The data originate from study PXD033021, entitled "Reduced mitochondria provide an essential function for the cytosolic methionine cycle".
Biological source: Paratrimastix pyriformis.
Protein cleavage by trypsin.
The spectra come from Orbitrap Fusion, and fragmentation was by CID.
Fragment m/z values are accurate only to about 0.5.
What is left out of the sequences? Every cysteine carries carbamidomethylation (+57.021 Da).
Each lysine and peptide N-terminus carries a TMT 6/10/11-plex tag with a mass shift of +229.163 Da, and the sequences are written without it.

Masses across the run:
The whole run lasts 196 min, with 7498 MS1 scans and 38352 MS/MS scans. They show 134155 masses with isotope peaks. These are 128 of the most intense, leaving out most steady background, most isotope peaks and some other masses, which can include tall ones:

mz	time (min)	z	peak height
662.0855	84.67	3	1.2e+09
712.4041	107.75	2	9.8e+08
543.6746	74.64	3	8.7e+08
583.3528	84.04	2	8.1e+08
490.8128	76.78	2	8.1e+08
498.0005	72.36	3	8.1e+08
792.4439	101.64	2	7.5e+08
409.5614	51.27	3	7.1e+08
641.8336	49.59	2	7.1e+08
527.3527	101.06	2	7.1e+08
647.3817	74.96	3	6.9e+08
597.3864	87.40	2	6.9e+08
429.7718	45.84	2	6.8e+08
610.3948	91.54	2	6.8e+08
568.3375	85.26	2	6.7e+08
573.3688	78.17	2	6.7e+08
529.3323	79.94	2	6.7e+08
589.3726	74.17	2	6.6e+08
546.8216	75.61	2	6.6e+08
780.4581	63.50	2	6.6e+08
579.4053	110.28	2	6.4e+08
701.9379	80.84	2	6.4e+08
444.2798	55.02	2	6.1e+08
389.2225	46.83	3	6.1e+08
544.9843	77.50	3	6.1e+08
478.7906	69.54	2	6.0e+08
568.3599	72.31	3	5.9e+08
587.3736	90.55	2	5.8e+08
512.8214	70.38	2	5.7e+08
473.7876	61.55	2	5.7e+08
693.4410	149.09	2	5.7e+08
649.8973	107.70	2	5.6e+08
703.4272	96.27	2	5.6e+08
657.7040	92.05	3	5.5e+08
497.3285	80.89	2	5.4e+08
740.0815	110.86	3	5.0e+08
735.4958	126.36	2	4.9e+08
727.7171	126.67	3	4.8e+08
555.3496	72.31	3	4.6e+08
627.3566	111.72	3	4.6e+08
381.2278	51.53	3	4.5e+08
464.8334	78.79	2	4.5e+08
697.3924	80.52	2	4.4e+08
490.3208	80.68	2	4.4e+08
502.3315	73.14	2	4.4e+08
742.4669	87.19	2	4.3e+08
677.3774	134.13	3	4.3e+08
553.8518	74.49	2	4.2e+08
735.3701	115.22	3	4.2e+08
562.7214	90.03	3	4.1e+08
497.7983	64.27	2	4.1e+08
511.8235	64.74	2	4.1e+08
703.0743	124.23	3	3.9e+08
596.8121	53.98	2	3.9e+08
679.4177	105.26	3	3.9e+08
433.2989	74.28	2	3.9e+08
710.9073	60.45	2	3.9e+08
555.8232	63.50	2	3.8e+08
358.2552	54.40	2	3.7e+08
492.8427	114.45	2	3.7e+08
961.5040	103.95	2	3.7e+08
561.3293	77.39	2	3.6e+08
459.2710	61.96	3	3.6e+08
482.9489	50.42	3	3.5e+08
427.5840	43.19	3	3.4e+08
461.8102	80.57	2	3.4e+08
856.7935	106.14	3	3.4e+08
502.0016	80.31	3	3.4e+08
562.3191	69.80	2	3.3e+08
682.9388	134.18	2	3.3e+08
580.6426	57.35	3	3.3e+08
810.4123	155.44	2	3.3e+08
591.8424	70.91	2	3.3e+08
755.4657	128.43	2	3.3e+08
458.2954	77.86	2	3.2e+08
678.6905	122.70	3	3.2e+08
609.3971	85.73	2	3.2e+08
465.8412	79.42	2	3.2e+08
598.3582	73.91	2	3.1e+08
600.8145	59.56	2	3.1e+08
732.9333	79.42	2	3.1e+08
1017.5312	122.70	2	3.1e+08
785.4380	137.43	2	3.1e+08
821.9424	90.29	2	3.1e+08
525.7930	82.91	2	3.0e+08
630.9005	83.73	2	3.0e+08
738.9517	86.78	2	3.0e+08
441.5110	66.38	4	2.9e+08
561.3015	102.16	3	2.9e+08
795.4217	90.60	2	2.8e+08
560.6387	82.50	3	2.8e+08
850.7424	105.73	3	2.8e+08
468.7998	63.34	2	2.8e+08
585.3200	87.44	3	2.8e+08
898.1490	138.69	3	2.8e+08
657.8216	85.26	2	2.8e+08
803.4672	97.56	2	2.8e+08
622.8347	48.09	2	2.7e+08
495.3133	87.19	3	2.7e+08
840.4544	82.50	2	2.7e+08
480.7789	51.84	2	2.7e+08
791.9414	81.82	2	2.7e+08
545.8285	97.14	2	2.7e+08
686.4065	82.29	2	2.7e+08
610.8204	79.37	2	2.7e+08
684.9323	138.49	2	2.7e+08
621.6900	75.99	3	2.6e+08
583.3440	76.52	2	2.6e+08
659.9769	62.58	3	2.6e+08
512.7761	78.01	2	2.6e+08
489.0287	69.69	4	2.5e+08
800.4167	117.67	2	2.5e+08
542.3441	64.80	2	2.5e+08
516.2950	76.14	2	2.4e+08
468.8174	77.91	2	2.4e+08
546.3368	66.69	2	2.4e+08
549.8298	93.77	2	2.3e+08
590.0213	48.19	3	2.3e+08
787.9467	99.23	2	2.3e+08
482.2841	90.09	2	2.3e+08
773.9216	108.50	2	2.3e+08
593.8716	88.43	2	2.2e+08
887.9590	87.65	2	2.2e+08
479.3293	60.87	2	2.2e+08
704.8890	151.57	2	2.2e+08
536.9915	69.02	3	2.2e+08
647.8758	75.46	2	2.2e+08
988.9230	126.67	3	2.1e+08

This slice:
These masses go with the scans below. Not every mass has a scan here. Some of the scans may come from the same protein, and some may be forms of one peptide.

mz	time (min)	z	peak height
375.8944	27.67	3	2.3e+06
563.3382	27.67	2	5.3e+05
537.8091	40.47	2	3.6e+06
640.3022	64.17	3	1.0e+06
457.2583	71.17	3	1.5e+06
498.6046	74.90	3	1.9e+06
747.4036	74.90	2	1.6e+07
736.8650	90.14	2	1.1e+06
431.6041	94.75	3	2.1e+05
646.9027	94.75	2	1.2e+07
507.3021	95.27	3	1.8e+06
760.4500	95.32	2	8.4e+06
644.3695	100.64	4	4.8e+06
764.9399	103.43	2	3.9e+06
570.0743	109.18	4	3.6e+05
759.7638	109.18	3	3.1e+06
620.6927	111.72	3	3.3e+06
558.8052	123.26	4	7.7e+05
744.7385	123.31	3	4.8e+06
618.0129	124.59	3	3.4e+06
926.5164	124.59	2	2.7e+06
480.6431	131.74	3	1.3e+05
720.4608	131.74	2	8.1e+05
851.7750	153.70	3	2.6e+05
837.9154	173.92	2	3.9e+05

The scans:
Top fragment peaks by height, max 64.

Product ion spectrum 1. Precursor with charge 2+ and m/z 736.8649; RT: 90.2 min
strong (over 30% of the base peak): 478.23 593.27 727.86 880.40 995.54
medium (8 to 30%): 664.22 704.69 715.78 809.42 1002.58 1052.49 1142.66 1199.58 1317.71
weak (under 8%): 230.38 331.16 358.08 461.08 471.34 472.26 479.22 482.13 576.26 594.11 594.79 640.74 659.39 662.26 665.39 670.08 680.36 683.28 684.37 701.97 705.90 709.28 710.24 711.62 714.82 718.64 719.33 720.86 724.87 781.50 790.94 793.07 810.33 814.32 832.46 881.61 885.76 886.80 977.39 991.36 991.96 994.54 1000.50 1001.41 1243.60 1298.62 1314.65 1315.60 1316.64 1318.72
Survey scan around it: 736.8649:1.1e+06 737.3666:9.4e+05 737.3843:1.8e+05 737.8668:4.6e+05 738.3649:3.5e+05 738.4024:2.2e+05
Proposed peptide: TFDSEAN(deam)GFVR
Est. probability: 0.35
Source protein: 6-deoxyerythronolide-B synthase EryA1 (PAPYR_2110, A0ABQ8UUU9), if the peptide is right
Identified fragments: y9+ at 995.54 | y4+ or b2+ at 478.23 | y5+ or b3+ at 593.27 | y8+ at 880.40 | parent-H2O++ at 727.86 | b5+ at 809.42 | y6+ at 664.22 | b9+ at 1199.58 | y10+ at 1142.66 | b8+ at 1052.49 | b10+ at 1298.62 | b4+ at 680.36 | b1+ at 331.16 | b4-H2O+ at 662.26 | b5+ iso1 at 810.33 | y6+ iso1 at 665.39

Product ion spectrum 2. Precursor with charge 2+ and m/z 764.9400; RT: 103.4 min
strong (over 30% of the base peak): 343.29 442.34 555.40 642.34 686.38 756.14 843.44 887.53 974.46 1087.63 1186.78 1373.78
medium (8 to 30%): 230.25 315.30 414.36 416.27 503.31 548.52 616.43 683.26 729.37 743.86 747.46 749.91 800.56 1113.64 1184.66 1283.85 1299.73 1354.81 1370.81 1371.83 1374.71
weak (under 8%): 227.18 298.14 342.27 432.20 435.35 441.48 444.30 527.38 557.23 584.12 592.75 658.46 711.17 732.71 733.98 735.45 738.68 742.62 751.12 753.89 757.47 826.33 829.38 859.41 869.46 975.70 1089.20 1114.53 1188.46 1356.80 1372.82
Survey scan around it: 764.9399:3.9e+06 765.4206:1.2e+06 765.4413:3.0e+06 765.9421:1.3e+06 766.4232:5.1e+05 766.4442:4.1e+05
Proposed peptide: LVLMNSPEAVAR
Est. probability: 0.99
Source protein: 6-deoxyerythronolide-B synthase EryA1 (PAPYR_2110, A0ABQ8UUU9)
Identified fragments: y10+ at 1087.63 | y11+ at 1186.78 | b2+ at 442.34 | y9+ at 974.46 | parent-H2O++ at 756.14 | b1+ at 343.29 | b3+ at 555.40 | y8+ at 843.44 | b6+ at 887.53 | b4+ at 686.38 | y6+ at 642.34 | b5+ at 800.56 | y4+ at 416.27 | b8+ at 1113.64 | y7+ at 729.37 | a1+ at 315.30 | b11+ at 1354.81 | b10+ at 1283.85 | a2+ at 414.36 | b9+ at 1184.66 | y8-NH3+ at 826.33 | a4+ at 658.46 | b6-H2O+ at 869.46 | b8+ iso1 at 1114.53

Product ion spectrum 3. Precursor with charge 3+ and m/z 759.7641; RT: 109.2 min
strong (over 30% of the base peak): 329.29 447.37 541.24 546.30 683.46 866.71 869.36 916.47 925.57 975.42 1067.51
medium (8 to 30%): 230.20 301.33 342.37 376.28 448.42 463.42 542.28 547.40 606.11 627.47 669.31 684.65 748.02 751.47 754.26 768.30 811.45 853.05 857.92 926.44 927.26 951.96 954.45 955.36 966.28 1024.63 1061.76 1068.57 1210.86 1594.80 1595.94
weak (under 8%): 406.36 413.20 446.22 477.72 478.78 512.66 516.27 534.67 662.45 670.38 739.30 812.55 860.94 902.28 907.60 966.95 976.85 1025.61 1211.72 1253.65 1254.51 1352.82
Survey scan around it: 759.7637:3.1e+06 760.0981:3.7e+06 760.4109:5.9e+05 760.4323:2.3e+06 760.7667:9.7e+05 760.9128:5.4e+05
Proposed peptide: VPDGAVGEIWVNGAHVAK
Est. probability: 0.99
Source protein: 6-deoxyerythronolide-B synthase EryA1 (PAPYR_2110, A0ABQ8UUU9)
Identified fragments: y17++ at 975.42 | y2+ at 447.37 | b15++ at 866.71 | b16++ at 916.47 | y3+ at 546.30 | y15++ at 869.36 | y4+ at 683.46 | y7+ at 925.57 | b1+ at 329.29 | b9+ at 1067.51 | b3+ at 541.24 | b8+ at 954.45 | b17++ at 951.96 | y8+ at 1024.63 | b10++ at 627.47 | b9+ iso1 at 1068.57 | y6+ at 811.45 | y1+ at 376.28 | y9++ at 606.11 | y4++ at 342.37 | y2+ iso1 at 448.42 | b15-NH3++ or b15-H2O++ at 857.92 | y4+ iso1 at 684.65 | b5+ at 669.31 | b8+ iso1 at 955.36 | b6+ at 768.30 | y3+ iso1 at 547.40 | y7++ at 463.42 | b3+ iso1 at 542.28 | b14+ at 1594.80 | b11+ at 1352.82 | b5+ iso1 at 670.38 | y6++ at 406.36 | y8++ at 512.66 | b8++ at 477.72 | y6+ iso1 at 812.55 | b10+ at 1253.65 | y8+ iso1 at 1025.61 | y10++ at 662.45 | b10+ iso1 at 1254.51 | b7++ at 413.20

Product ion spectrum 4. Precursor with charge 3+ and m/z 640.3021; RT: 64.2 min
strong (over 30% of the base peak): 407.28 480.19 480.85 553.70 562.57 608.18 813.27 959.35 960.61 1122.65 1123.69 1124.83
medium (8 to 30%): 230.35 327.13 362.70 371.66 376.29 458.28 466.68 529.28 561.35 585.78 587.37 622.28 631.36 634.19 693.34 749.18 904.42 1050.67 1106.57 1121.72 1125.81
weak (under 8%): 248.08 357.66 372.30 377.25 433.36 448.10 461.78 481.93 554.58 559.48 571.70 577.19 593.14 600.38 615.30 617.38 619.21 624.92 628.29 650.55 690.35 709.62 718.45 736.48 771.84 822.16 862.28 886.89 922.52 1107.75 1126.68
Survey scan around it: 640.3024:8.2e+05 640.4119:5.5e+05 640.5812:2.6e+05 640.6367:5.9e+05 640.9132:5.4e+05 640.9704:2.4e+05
Proposed peptide: HGCSAAFPLDGEASDR
Est. probability: 0.99
Source protein: 6-deoxyerythronolide-B synthase EryA1 (PAPYR_2110, A0ABQ8UUU9)
Identified fragments: y9++ at 480.19 | b6++ at 407.28 | b7++ at 480.85 | y9+ at 959.35 | y10++ at 553.70 | b6+ at 813.27 | b5++ at 371.66 | b8++ at 529.28 | y6+ at 634.19 | y7+ at 749.18 | b9++ at 585.78 | y10+ at 1106.57 | y8+ at 862.28 | b13++ at 771.84 | y4+ at 448.10 | b12++ at 736.48 | y10+ iso1 at 1107.75 | y12++ at 624.92 | y5+ at 577.19

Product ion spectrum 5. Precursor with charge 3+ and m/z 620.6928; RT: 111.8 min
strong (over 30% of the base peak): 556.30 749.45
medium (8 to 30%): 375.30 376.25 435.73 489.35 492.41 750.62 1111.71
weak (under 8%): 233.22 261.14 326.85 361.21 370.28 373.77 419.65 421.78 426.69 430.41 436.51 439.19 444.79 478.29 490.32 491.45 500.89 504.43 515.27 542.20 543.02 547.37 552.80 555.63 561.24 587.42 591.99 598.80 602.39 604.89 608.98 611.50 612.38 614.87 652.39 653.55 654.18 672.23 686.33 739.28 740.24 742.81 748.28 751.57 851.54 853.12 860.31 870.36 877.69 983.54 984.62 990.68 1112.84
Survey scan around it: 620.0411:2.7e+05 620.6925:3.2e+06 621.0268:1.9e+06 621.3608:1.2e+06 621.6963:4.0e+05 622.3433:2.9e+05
Proposed peptide: WVHSMLQPYLK
Est. probability: 0.99
Source protein: 6-deoxyerythronolide-B synthase EryA1 (PAPYR_2110, A0ABQ8UUU9)
Identified fragments: b7++ at 556.30 | y4+ at 749.45 | b6++ at 492.41 | y4++ at 375.30 | b7+ at 1111.71 | b5++ at 435.73 | y1+ at 376.25 | y2+ at 489.35 | y4+ iso1 at 750.62 | b5-H2O++ at 426.69 | b6+ at 983.54 | b4++ at 370.28 | b10++ at 742.81 | b7-H2O++ at 547.37 | parent-H2O+++ at 614.87 | b9++ at 686.33 | b5+ at 870.36 | y2+ iso1 at 490.32 | b6+ iso1 at 984.62 | b7+ iso1 at 1112.84

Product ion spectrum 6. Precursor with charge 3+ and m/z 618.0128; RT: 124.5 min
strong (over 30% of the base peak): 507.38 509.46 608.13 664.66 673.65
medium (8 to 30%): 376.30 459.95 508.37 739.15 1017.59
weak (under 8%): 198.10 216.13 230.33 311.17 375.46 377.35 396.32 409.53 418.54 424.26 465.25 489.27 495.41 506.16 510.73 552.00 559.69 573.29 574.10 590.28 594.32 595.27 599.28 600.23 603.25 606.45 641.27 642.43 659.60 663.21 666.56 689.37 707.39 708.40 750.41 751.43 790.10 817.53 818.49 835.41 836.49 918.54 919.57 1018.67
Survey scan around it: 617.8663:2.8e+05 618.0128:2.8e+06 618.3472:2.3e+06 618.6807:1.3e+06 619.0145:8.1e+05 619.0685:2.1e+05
Proposed peptide: VNFCPAVQSLMK
Est. probability: 0.99
Source protein: 6-deoxyerythronolide-B synthase EryA1 (PAPYR_2110, A0ABQ8UUU9)
Identified fragments: b10-H2O++ at 664.66 | y2+ at 507.38 | b10++ at 673.65 | b7++ at 509.46 | b9-H2O++ at 608.13 | b11++ at 739.15 | y1+ at 376.30 | y2+ iso1 at 508.37 | b6++ at 459.95 | b7+ at 1017.59 | y4+ at 707.39 | b4+ at 750.41 | b6+ at 918.54 | y1+ iso1 at 377.35 | y5+ at 835.41 | b6+ iso1 at 919.57 | b4+ iso1 at 751.43 | y5+ iso1 at 836.49 | y8++ at 552.00 | y4+ iso1 at 708.40

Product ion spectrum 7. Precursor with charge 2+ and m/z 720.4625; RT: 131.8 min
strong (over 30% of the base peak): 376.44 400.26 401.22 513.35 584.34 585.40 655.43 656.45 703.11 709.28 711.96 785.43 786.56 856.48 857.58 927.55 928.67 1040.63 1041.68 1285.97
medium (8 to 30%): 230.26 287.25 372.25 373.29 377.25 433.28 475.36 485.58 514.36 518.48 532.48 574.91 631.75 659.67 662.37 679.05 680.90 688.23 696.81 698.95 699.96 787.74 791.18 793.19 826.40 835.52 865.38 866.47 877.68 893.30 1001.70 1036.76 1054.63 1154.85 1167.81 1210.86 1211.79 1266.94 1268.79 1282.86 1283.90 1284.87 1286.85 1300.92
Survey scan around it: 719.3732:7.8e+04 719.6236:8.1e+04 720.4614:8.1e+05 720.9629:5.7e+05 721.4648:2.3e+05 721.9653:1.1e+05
Proposed peptide: GLLAAPLSTLVR
Est. probability: 0.99
Source protein: 6-deoxyerythronolide-B synthase EryA1 (PAPYR_2110, A0ABQ8UUU9)
Identified fragments: b5+ at 655.43 | b4+ at 584.34 | b3+ at 513.35 | y7+ at 785.43 | b2+ at 400.26 | y9+ at 927.55 | y8+ at 856.48 | y10+ at 1040.63 | a2+ at 372.25 | b3+ iso1 at 514.36 | b1+ at 287.25

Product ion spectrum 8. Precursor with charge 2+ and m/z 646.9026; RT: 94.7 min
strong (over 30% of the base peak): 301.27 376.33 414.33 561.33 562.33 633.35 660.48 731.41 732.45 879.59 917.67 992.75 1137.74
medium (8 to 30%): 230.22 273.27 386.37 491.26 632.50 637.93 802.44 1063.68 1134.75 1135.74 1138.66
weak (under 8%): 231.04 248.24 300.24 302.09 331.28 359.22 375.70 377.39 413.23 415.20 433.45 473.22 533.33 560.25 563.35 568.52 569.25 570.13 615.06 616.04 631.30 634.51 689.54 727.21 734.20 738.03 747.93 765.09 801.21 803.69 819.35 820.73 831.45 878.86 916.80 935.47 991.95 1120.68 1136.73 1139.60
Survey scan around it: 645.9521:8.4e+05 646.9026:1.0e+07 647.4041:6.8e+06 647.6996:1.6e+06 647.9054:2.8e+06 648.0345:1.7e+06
Proposed peptide: AIFVAADK
Est. probability: 0.99
Source protein: 6-deoxyerythronolide-B synthase EryA1 (PAPYR_2110, A0ABQ8UUU9)
Identified fragments: y1+ at 376.33 | b7+ at 917.67 | y6+ at 879.59 | b3+ at 561.33 | y4+ at 633.35 | b2+ at 414.33 | y5+ at 732.45 | b4+ at 660.48 | b1+ at 301.27 | y7+ at 992.75 | b5+ at 731.41 | y2+ at 491.26 | b6+ at 802.44 | parent-H2O++ at 637.93 | a2+ at 386.37 | a1+ at 273.27 | a4+ at 632.50 | y4+ iso1 at 634.51 | a3+ at 533.33 | y1+ iso1 at 377.39 | b2+ iso1 at 415.20

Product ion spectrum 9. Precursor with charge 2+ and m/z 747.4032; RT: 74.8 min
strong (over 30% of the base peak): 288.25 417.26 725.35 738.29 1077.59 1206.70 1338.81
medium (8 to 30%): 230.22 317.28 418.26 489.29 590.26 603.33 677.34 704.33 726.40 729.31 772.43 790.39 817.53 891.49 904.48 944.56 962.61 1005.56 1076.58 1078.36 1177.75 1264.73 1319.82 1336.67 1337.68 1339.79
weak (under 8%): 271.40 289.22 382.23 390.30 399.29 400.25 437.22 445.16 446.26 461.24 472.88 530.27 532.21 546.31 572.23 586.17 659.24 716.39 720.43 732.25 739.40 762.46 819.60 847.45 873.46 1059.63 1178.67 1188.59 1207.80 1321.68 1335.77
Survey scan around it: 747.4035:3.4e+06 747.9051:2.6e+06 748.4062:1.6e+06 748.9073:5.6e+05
Proposed peptide: STATSLTADELR
Est. probability: 0.99
Source protein: 6-deoxyerythronolide-B synthase EryA1 (PAPYR_2110, A0ABQ8UUU9)
Identified fragments: b9+ at 1077.59 | b10+ at 1206.70 | parent-H2O++ at 738.29 | y3+ at 417.26 | y2+ at 288.25 | b6+ at 790.39 | y11+ at 1177.75 | y9+ at 1005.56 | b7+ at 891.49 | b4+ at 590.26 | b5+ at 677.34 | y8+ at 904.48 | y10+ at 1076.58 | b3+ at 489.29 | b11+ at 1319.82 | b2+ at 418.26 | y6+ at 704.33 | b1+ at 317.28 | b6-H2O+ at 772.43 | b8+ at 962.61 | y7+ at 817.53 | y5+ at 603.33 | b8-H2O+ at 944.56 | b10+ iso1 at 1207.80 | b5-H2O+ at 659.24 | y4+ at 532.21 | y3-H2O+ at 399.29 | b7-H2O+ at 873.46 | a6+ at 762.46 | a3+ at 461.24 | b10-H2O+ at 1188.59 | b4-H2O+ at 572.23 | a2+ at 390.30

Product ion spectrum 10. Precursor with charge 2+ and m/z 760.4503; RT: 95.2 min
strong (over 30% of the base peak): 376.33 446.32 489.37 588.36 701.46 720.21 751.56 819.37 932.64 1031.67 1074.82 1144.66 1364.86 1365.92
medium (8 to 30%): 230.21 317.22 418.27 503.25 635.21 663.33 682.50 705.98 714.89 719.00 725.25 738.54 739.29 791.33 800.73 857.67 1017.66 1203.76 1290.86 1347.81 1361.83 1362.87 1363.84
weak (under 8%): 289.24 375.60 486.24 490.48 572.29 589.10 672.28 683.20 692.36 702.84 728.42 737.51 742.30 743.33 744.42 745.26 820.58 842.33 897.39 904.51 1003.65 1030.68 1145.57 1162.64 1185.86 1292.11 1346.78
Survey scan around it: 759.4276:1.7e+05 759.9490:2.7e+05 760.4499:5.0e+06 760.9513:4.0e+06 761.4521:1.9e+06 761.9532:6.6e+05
Proposed peptide: SEGCGVLVLK
Est. probability: 0.99
Source protein: 6-deoxyerythronolide-B synthase EryA1 (PAPYR_2110, A0ABQ8UUU9)
Identified fragments: b8+ at 1031.67 | y2+ at 489.37 | b7+ at 932.64 | b6+ at 819.37 | y4+ at 701.46 | y1+ at 376.33 | y8+ at 1074.82 | parent-H2O++ at 751.56 | y3+ at 588.36 | b9+ at 1144.66 | b2+ at 446.32 | b5+ at 720.21 | y6+ at 857.67 | b4+ at 663.33 | y9+ at 1203.76 | b1+ at 317.22 | b3+ at 503.25 | y5+ at 800.73 | a2+ at 418.27 | y7+ at 1017.66 | b9+ iso1 at 1145.57 | a7+ at 904.51 | b3-NH3+ at 486.24 | a8+ at 1003.65 | a5+ at 692.36 | a1+ at 289.24 | y2+ iso1 at 490.48 | y9-H2O+ at 1185.86

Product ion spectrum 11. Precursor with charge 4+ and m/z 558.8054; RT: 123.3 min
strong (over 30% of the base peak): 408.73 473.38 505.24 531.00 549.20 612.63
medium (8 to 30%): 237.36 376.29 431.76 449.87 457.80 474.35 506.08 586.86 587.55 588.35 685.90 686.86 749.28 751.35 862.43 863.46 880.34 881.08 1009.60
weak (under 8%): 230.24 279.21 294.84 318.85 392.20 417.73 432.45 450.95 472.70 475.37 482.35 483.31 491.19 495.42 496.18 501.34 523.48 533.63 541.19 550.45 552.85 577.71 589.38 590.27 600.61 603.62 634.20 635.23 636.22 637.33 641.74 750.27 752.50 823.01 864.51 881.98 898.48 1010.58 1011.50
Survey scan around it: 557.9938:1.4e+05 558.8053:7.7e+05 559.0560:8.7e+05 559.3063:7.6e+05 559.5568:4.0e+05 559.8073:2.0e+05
Proposed peptide: WSMDLFYDKDPK
Est. probability: 0.99
Source protein: 6-deoxyerythronolide-B synthase EryA1 (PAPYR_2110, A0ABQ8UUU9)
Identified fragments: y6++ at 612.63 | y2+ at 473.38 | y5++ at 531.00 | y6+++ at 408.73 | b6++ at 505.24 | b5+ at 862.43 | y3+ at 588.35 | y7+++ at 457.80 | y2++ at 237.36 | b7++ at 586.86 | y7++ at 685.90 | y1+ at 376.29 | b6+ at 1009.60 | b4+ at 749.28 | b10++ at 880.34 | y2+ iso1 at 474.35 | b5+ iso1 at 863.46 | b5++ at 431.76 | b6+ iso1 at 1010.58 | y3+ iso1 at 589.38 | b4+ iso1 at 750.27 | b9++ at 823.01 | b3+ at 634.20

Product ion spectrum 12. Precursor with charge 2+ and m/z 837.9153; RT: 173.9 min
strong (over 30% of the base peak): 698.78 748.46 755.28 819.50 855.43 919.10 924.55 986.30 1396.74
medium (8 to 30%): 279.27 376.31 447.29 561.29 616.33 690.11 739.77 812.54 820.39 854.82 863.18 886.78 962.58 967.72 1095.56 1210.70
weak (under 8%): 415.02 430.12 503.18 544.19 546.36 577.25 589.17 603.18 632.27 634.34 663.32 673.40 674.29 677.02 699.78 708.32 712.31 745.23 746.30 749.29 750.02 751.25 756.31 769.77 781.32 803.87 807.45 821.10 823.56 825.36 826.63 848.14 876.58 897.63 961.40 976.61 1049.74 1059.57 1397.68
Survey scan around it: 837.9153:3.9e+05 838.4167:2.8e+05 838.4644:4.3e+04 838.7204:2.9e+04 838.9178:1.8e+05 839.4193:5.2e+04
Proposed peptide: TGDLGFFQDGELF
Est. probability: 0.99
Source protein: 6-deoxyerythronolide-B synthase EryA1 (PAPYR_2110, A0ABQ8UUU9)
Identified fragments: y7+ at 855.43 | b11+ at 1396.74 | b7+ at 967.72 | b8+ at 1095.56 | b4+ at 616.33 | y2+ at 279.27 | y4-H2O+ at 447.29 | b9+ at 1210.70 | y6+ at 708.32 | b5+ at 673.40 | b11+ iso1 at 1397.68 | b3+ at 503.18 | y9+ at 1059.57

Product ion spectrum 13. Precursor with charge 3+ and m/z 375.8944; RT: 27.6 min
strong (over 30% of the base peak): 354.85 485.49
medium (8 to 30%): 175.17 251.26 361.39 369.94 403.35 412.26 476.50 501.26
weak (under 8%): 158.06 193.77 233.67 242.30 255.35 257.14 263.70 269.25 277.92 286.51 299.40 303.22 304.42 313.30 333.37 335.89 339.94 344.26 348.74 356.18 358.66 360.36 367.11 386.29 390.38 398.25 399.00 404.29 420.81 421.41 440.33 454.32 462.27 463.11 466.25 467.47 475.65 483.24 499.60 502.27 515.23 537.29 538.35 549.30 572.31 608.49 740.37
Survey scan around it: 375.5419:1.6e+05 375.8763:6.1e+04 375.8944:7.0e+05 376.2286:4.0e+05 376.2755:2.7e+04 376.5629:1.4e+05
Proposed peptide: RPAAPTQR
Est. probability: 0.99
Source protein: 6-deoxyerythronolide-B synthase EryA1 (PAPYR_2110, A0ABQ8UUU9)
Identified fragments: b7++ at 476.50 | y4+ at 501.26 | parent-H2O+++ at 369.94 | b6++ at 412.26 | y4++ at 251.26 | y1+ at 175.17 | b6-H2O++ at 403.35 | y4+ iso1 at 502.27 | y7+ at 740.37 | y5+ at 572.31

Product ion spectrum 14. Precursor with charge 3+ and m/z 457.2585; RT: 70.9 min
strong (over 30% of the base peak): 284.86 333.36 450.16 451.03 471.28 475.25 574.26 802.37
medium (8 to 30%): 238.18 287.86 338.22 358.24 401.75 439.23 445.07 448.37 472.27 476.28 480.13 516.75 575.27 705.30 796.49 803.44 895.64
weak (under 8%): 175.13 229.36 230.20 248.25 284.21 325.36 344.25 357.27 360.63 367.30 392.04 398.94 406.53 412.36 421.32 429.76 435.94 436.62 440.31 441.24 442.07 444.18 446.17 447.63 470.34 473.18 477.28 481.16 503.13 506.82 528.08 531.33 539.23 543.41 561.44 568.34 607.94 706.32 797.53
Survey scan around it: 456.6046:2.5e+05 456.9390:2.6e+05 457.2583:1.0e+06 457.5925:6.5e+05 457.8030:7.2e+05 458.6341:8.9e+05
Proposed peptide: QLPPMVHYR
Est. probability: 0.99
Source protein: 6-deoxyerythronolide-B synthase EryA1 (PAPYR_2110, A0ABQ8UUU9)
Identified fragments: b2+ at 471.28 | b3++ at 284.86 | y7++ at 450.16 | y3+ at 475.25 | y6+ at 802.37 | y4+ at 574.26 | b4++ at 333.36 | b6++ at 448.37 | b5+ at 796.49 | b1+ at 358.24 | y5+ at 705.30 | y3++ at 238.18 | b2+ iso1 at 472.27 | y4++ at 287.86 | y2+ at 338.22 | y6+ iso1 at 803.44 | y4+ iso1 at 575.27 | b6-H2O++ at 439.23 | b7++ at 516.75 | y3+ iso1 at 476.28 | b6+ at 895.64 | y6++ at 401.75 | y1+ at 175.13 | b5+ iso1 at 797.53 | y5+ iso1 at 706.32 | b3+ at 568.34 | y8++ at 506.82

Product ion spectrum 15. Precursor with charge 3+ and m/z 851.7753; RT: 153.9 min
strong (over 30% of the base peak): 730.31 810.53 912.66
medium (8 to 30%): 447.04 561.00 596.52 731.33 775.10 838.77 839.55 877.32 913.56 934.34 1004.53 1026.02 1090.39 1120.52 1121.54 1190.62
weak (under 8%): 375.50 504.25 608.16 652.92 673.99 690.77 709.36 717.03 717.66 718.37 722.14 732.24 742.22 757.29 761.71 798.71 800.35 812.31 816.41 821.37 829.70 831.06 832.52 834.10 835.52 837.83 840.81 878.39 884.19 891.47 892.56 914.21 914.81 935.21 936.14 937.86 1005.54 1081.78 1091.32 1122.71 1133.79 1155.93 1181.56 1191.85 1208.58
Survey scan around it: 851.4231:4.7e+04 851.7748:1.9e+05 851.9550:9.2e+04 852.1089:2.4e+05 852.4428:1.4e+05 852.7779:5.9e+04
Proposed peptide: HLLEVAVEALEDAGM(ox)PEESLR
Est. probability: 0.99
Source protein: 6-deoxyerythronolide-B synthase EryA1 (PAPYR_2110, A0ABQ8UUU9)
Identified fragments: b15++ at 912.66 | y6+ at 730.31 | b13++ at 810.53 | b12++ at 775.10 | b18++ at 1090.39 | y8+ at 934.34 | b8++ or y10++ at 561.00 | y6+ iso1 at 731.33 | b9++ at 596.52 | b17++ at 1026.02 | b8+ or y10+ at 1120.52 | b14++ at 838.77 | y7+ at 877.32 | b6++ at 447.04 | b10++ at 652.92 | y7+ iso1 at 878.39 | y8+ iso1 at 935.21 | y4+ at 504.25 | b6+ at 892.56 | b5+ at 821.37

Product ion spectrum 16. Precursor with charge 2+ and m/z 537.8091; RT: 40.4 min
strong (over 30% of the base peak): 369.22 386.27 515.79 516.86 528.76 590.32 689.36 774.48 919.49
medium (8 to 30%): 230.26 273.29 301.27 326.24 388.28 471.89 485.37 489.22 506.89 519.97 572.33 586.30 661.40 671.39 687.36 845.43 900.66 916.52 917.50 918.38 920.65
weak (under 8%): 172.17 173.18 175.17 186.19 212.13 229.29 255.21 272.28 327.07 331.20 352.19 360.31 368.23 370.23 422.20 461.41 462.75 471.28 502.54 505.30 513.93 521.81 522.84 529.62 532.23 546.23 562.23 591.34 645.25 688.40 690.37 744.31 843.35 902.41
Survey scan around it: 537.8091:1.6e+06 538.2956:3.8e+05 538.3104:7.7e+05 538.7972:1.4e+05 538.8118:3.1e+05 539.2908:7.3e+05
Proposed peptide: ASTTVPGGR
Est. probability: 0.99
Source protein: 6-deoxyerythronolide-B synthase EryA1 (PAPYR_2110, A0ABQ8UUU9)
Identified fragments: b5+ at 689.36 | parent-H2O++ at 528.76 | y8+ at 774.48 | b4+ at 590.32 | y4+ at 386.27 | b5-H2O+ at 671.39 | b1+ at 301.27 | b8+ at 900.66 | y7+ at 687.36 | b4-H2O+ at 572.33 | a1+ at 273.29 | b2+ at 388.28 | b3+ at 489.22 | y6+ at 586.30 | y5+ at 485.37 | b3-H2O+ at 471.28 | y1+ at 175.17 | b7+ at 843.35 | b5+ iso1 at 690.37 | y3-NH3+ at 272.28 | a2+ at 360.31 | a3+ at 461.41 | b4+ iso1 at 591.34 | y4-H2O+ at 368.23 | y7+ iso1 at 688.40

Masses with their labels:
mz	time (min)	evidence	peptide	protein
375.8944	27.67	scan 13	RPAAPTQR	6-deoxyerythronolide-B synthase EryA1 (A0ABQ8UUU9)
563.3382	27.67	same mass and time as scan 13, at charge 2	RPAAPTQR	6-deoxyerythronolide-B synthase EryA1 (A0ABQ8UUU9)
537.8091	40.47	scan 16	ASTTVPGGR	6-deoxyerythronolide-B synthase EryA1 (A0ABQ8UUU9)
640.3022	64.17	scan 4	HGCSAAFPLDGEASDR	6-deoxyerythronolide-B synthase EryA1 (A0ABQ8UUU9)
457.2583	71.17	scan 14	QLPPMVHYR	6-deoxyerythronolide-B synthase EryA1 (A0ABQ8UUU9)
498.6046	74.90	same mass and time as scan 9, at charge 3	STATSLTADELR	6-deoxyerythronolide-B synthase EryA1 (A0ABQ8UUU9)
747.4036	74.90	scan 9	STATSLTADELR	6-deoxyerythronolide-B synthase EryA1 (A0ABQ8UUU9)
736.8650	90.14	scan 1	TFDSEAN(deam)GFVR (only a guess)	6-deoxyerythronolide-B synthase EryA1 (A0ABQ8UUU9), if the peptide is right
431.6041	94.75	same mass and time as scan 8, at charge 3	AIFVAADK	6-deoxyerythronolide-B synthase EryA1 (A0ABQ8UUU9)
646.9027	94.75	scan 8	AIFVAADK	6-deoxyerythronolide-B synthase EryA1 (A0ABQ8UUU9)
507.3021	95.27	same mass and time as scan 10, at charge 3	SEGCGVLVLK	6-deoxyerythronolide-B synthase EryA1 (A0ABQ8UUU9)
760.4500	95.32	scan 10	SEGCGVLVLK	6-deoxyerythronolide-B synthase EryA1 (A0ABQ8UUU9)
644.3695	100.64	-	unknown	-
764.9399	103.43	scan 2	LVLMNSPEAVAR	6-deoxyerythronolide-B synthase EryA1 (A0ABQ8UUU9)
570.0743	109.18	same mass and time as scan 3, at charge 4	VPDGAVGEIWVNGAHVAK	6-deoxyerythronolide-B synthase EryA1 (A0ABQ8UUU9)
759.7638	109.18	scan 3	VPDGAVGEIWVNGAHVAK	6-deoxyerythronolide-B synthase EryA1 (A0ABQ8UUU9)
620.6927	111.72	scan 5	WVHSMLQPYLK	6-deoxyerythronolide-B synthase EryA1 (A0ABQ8UUU9)
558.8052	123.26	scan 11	WSMDLFYDKDPK	6-deoxyerythronolide-B synthase EryA1 (A0ABQ8UUU9)
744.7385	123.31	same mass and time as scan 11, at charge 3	WSMDLFYDKDPK	6-deoxyerythronolide-B synthase EryA1 (A0ABQ8UUU9)
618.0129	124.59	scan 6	VNFCPAVQSLMK	6-deoxyerythronolide-B synthase EryA1 (A0ABQ8UUU9)
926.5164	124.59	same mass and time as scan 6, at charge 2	VNFCPAVQSLMK	6-deoxyerythronolide-B synthase EryA1 (A0ABQ8UUU9)
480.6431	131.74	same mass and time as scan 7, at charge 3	GLLAAPLSTLVR	6-deoxyerythronolide-B synthase EryA1 (A0ABQ8UUU9)
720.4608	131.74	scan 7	GLLAAPLSTLVR	6-deoxyerythronolide-B synthase EryA1 (A0ABQ8UUU9)
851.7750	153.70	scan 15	HLLEVAVEALEDAGM(ox)PEESLR	6-deoxyerythronolide-B synthase EryA1 (A0ABQ8UUU9)
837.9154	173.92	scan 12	TGDLGFFQDGELF	6-deoxyerythronolide-B synthase EryA1 (A0ABQ8UUU9)

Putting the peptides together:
- Scans 2, 3, 4, 5, 6, 7, 8, 9, 10, 11, 12, 13, 14, 15 and 16: 15 peptides of 6-deoxyerythronolide-B synthase EryA1 (PAPYR_2110, A0ABQ8UUU9). These scans cover residues 138-148, 413-430, 449-461, 495-510, 830-850, 1201-1209, 1342-1349, 1511-1519, 1645-1656, 1721-1732, 2019-2030, 2148-2159, 2271-2278, 2468-2479 and 2663-2672 of its 6229 residues. Scan 1 may belong here too.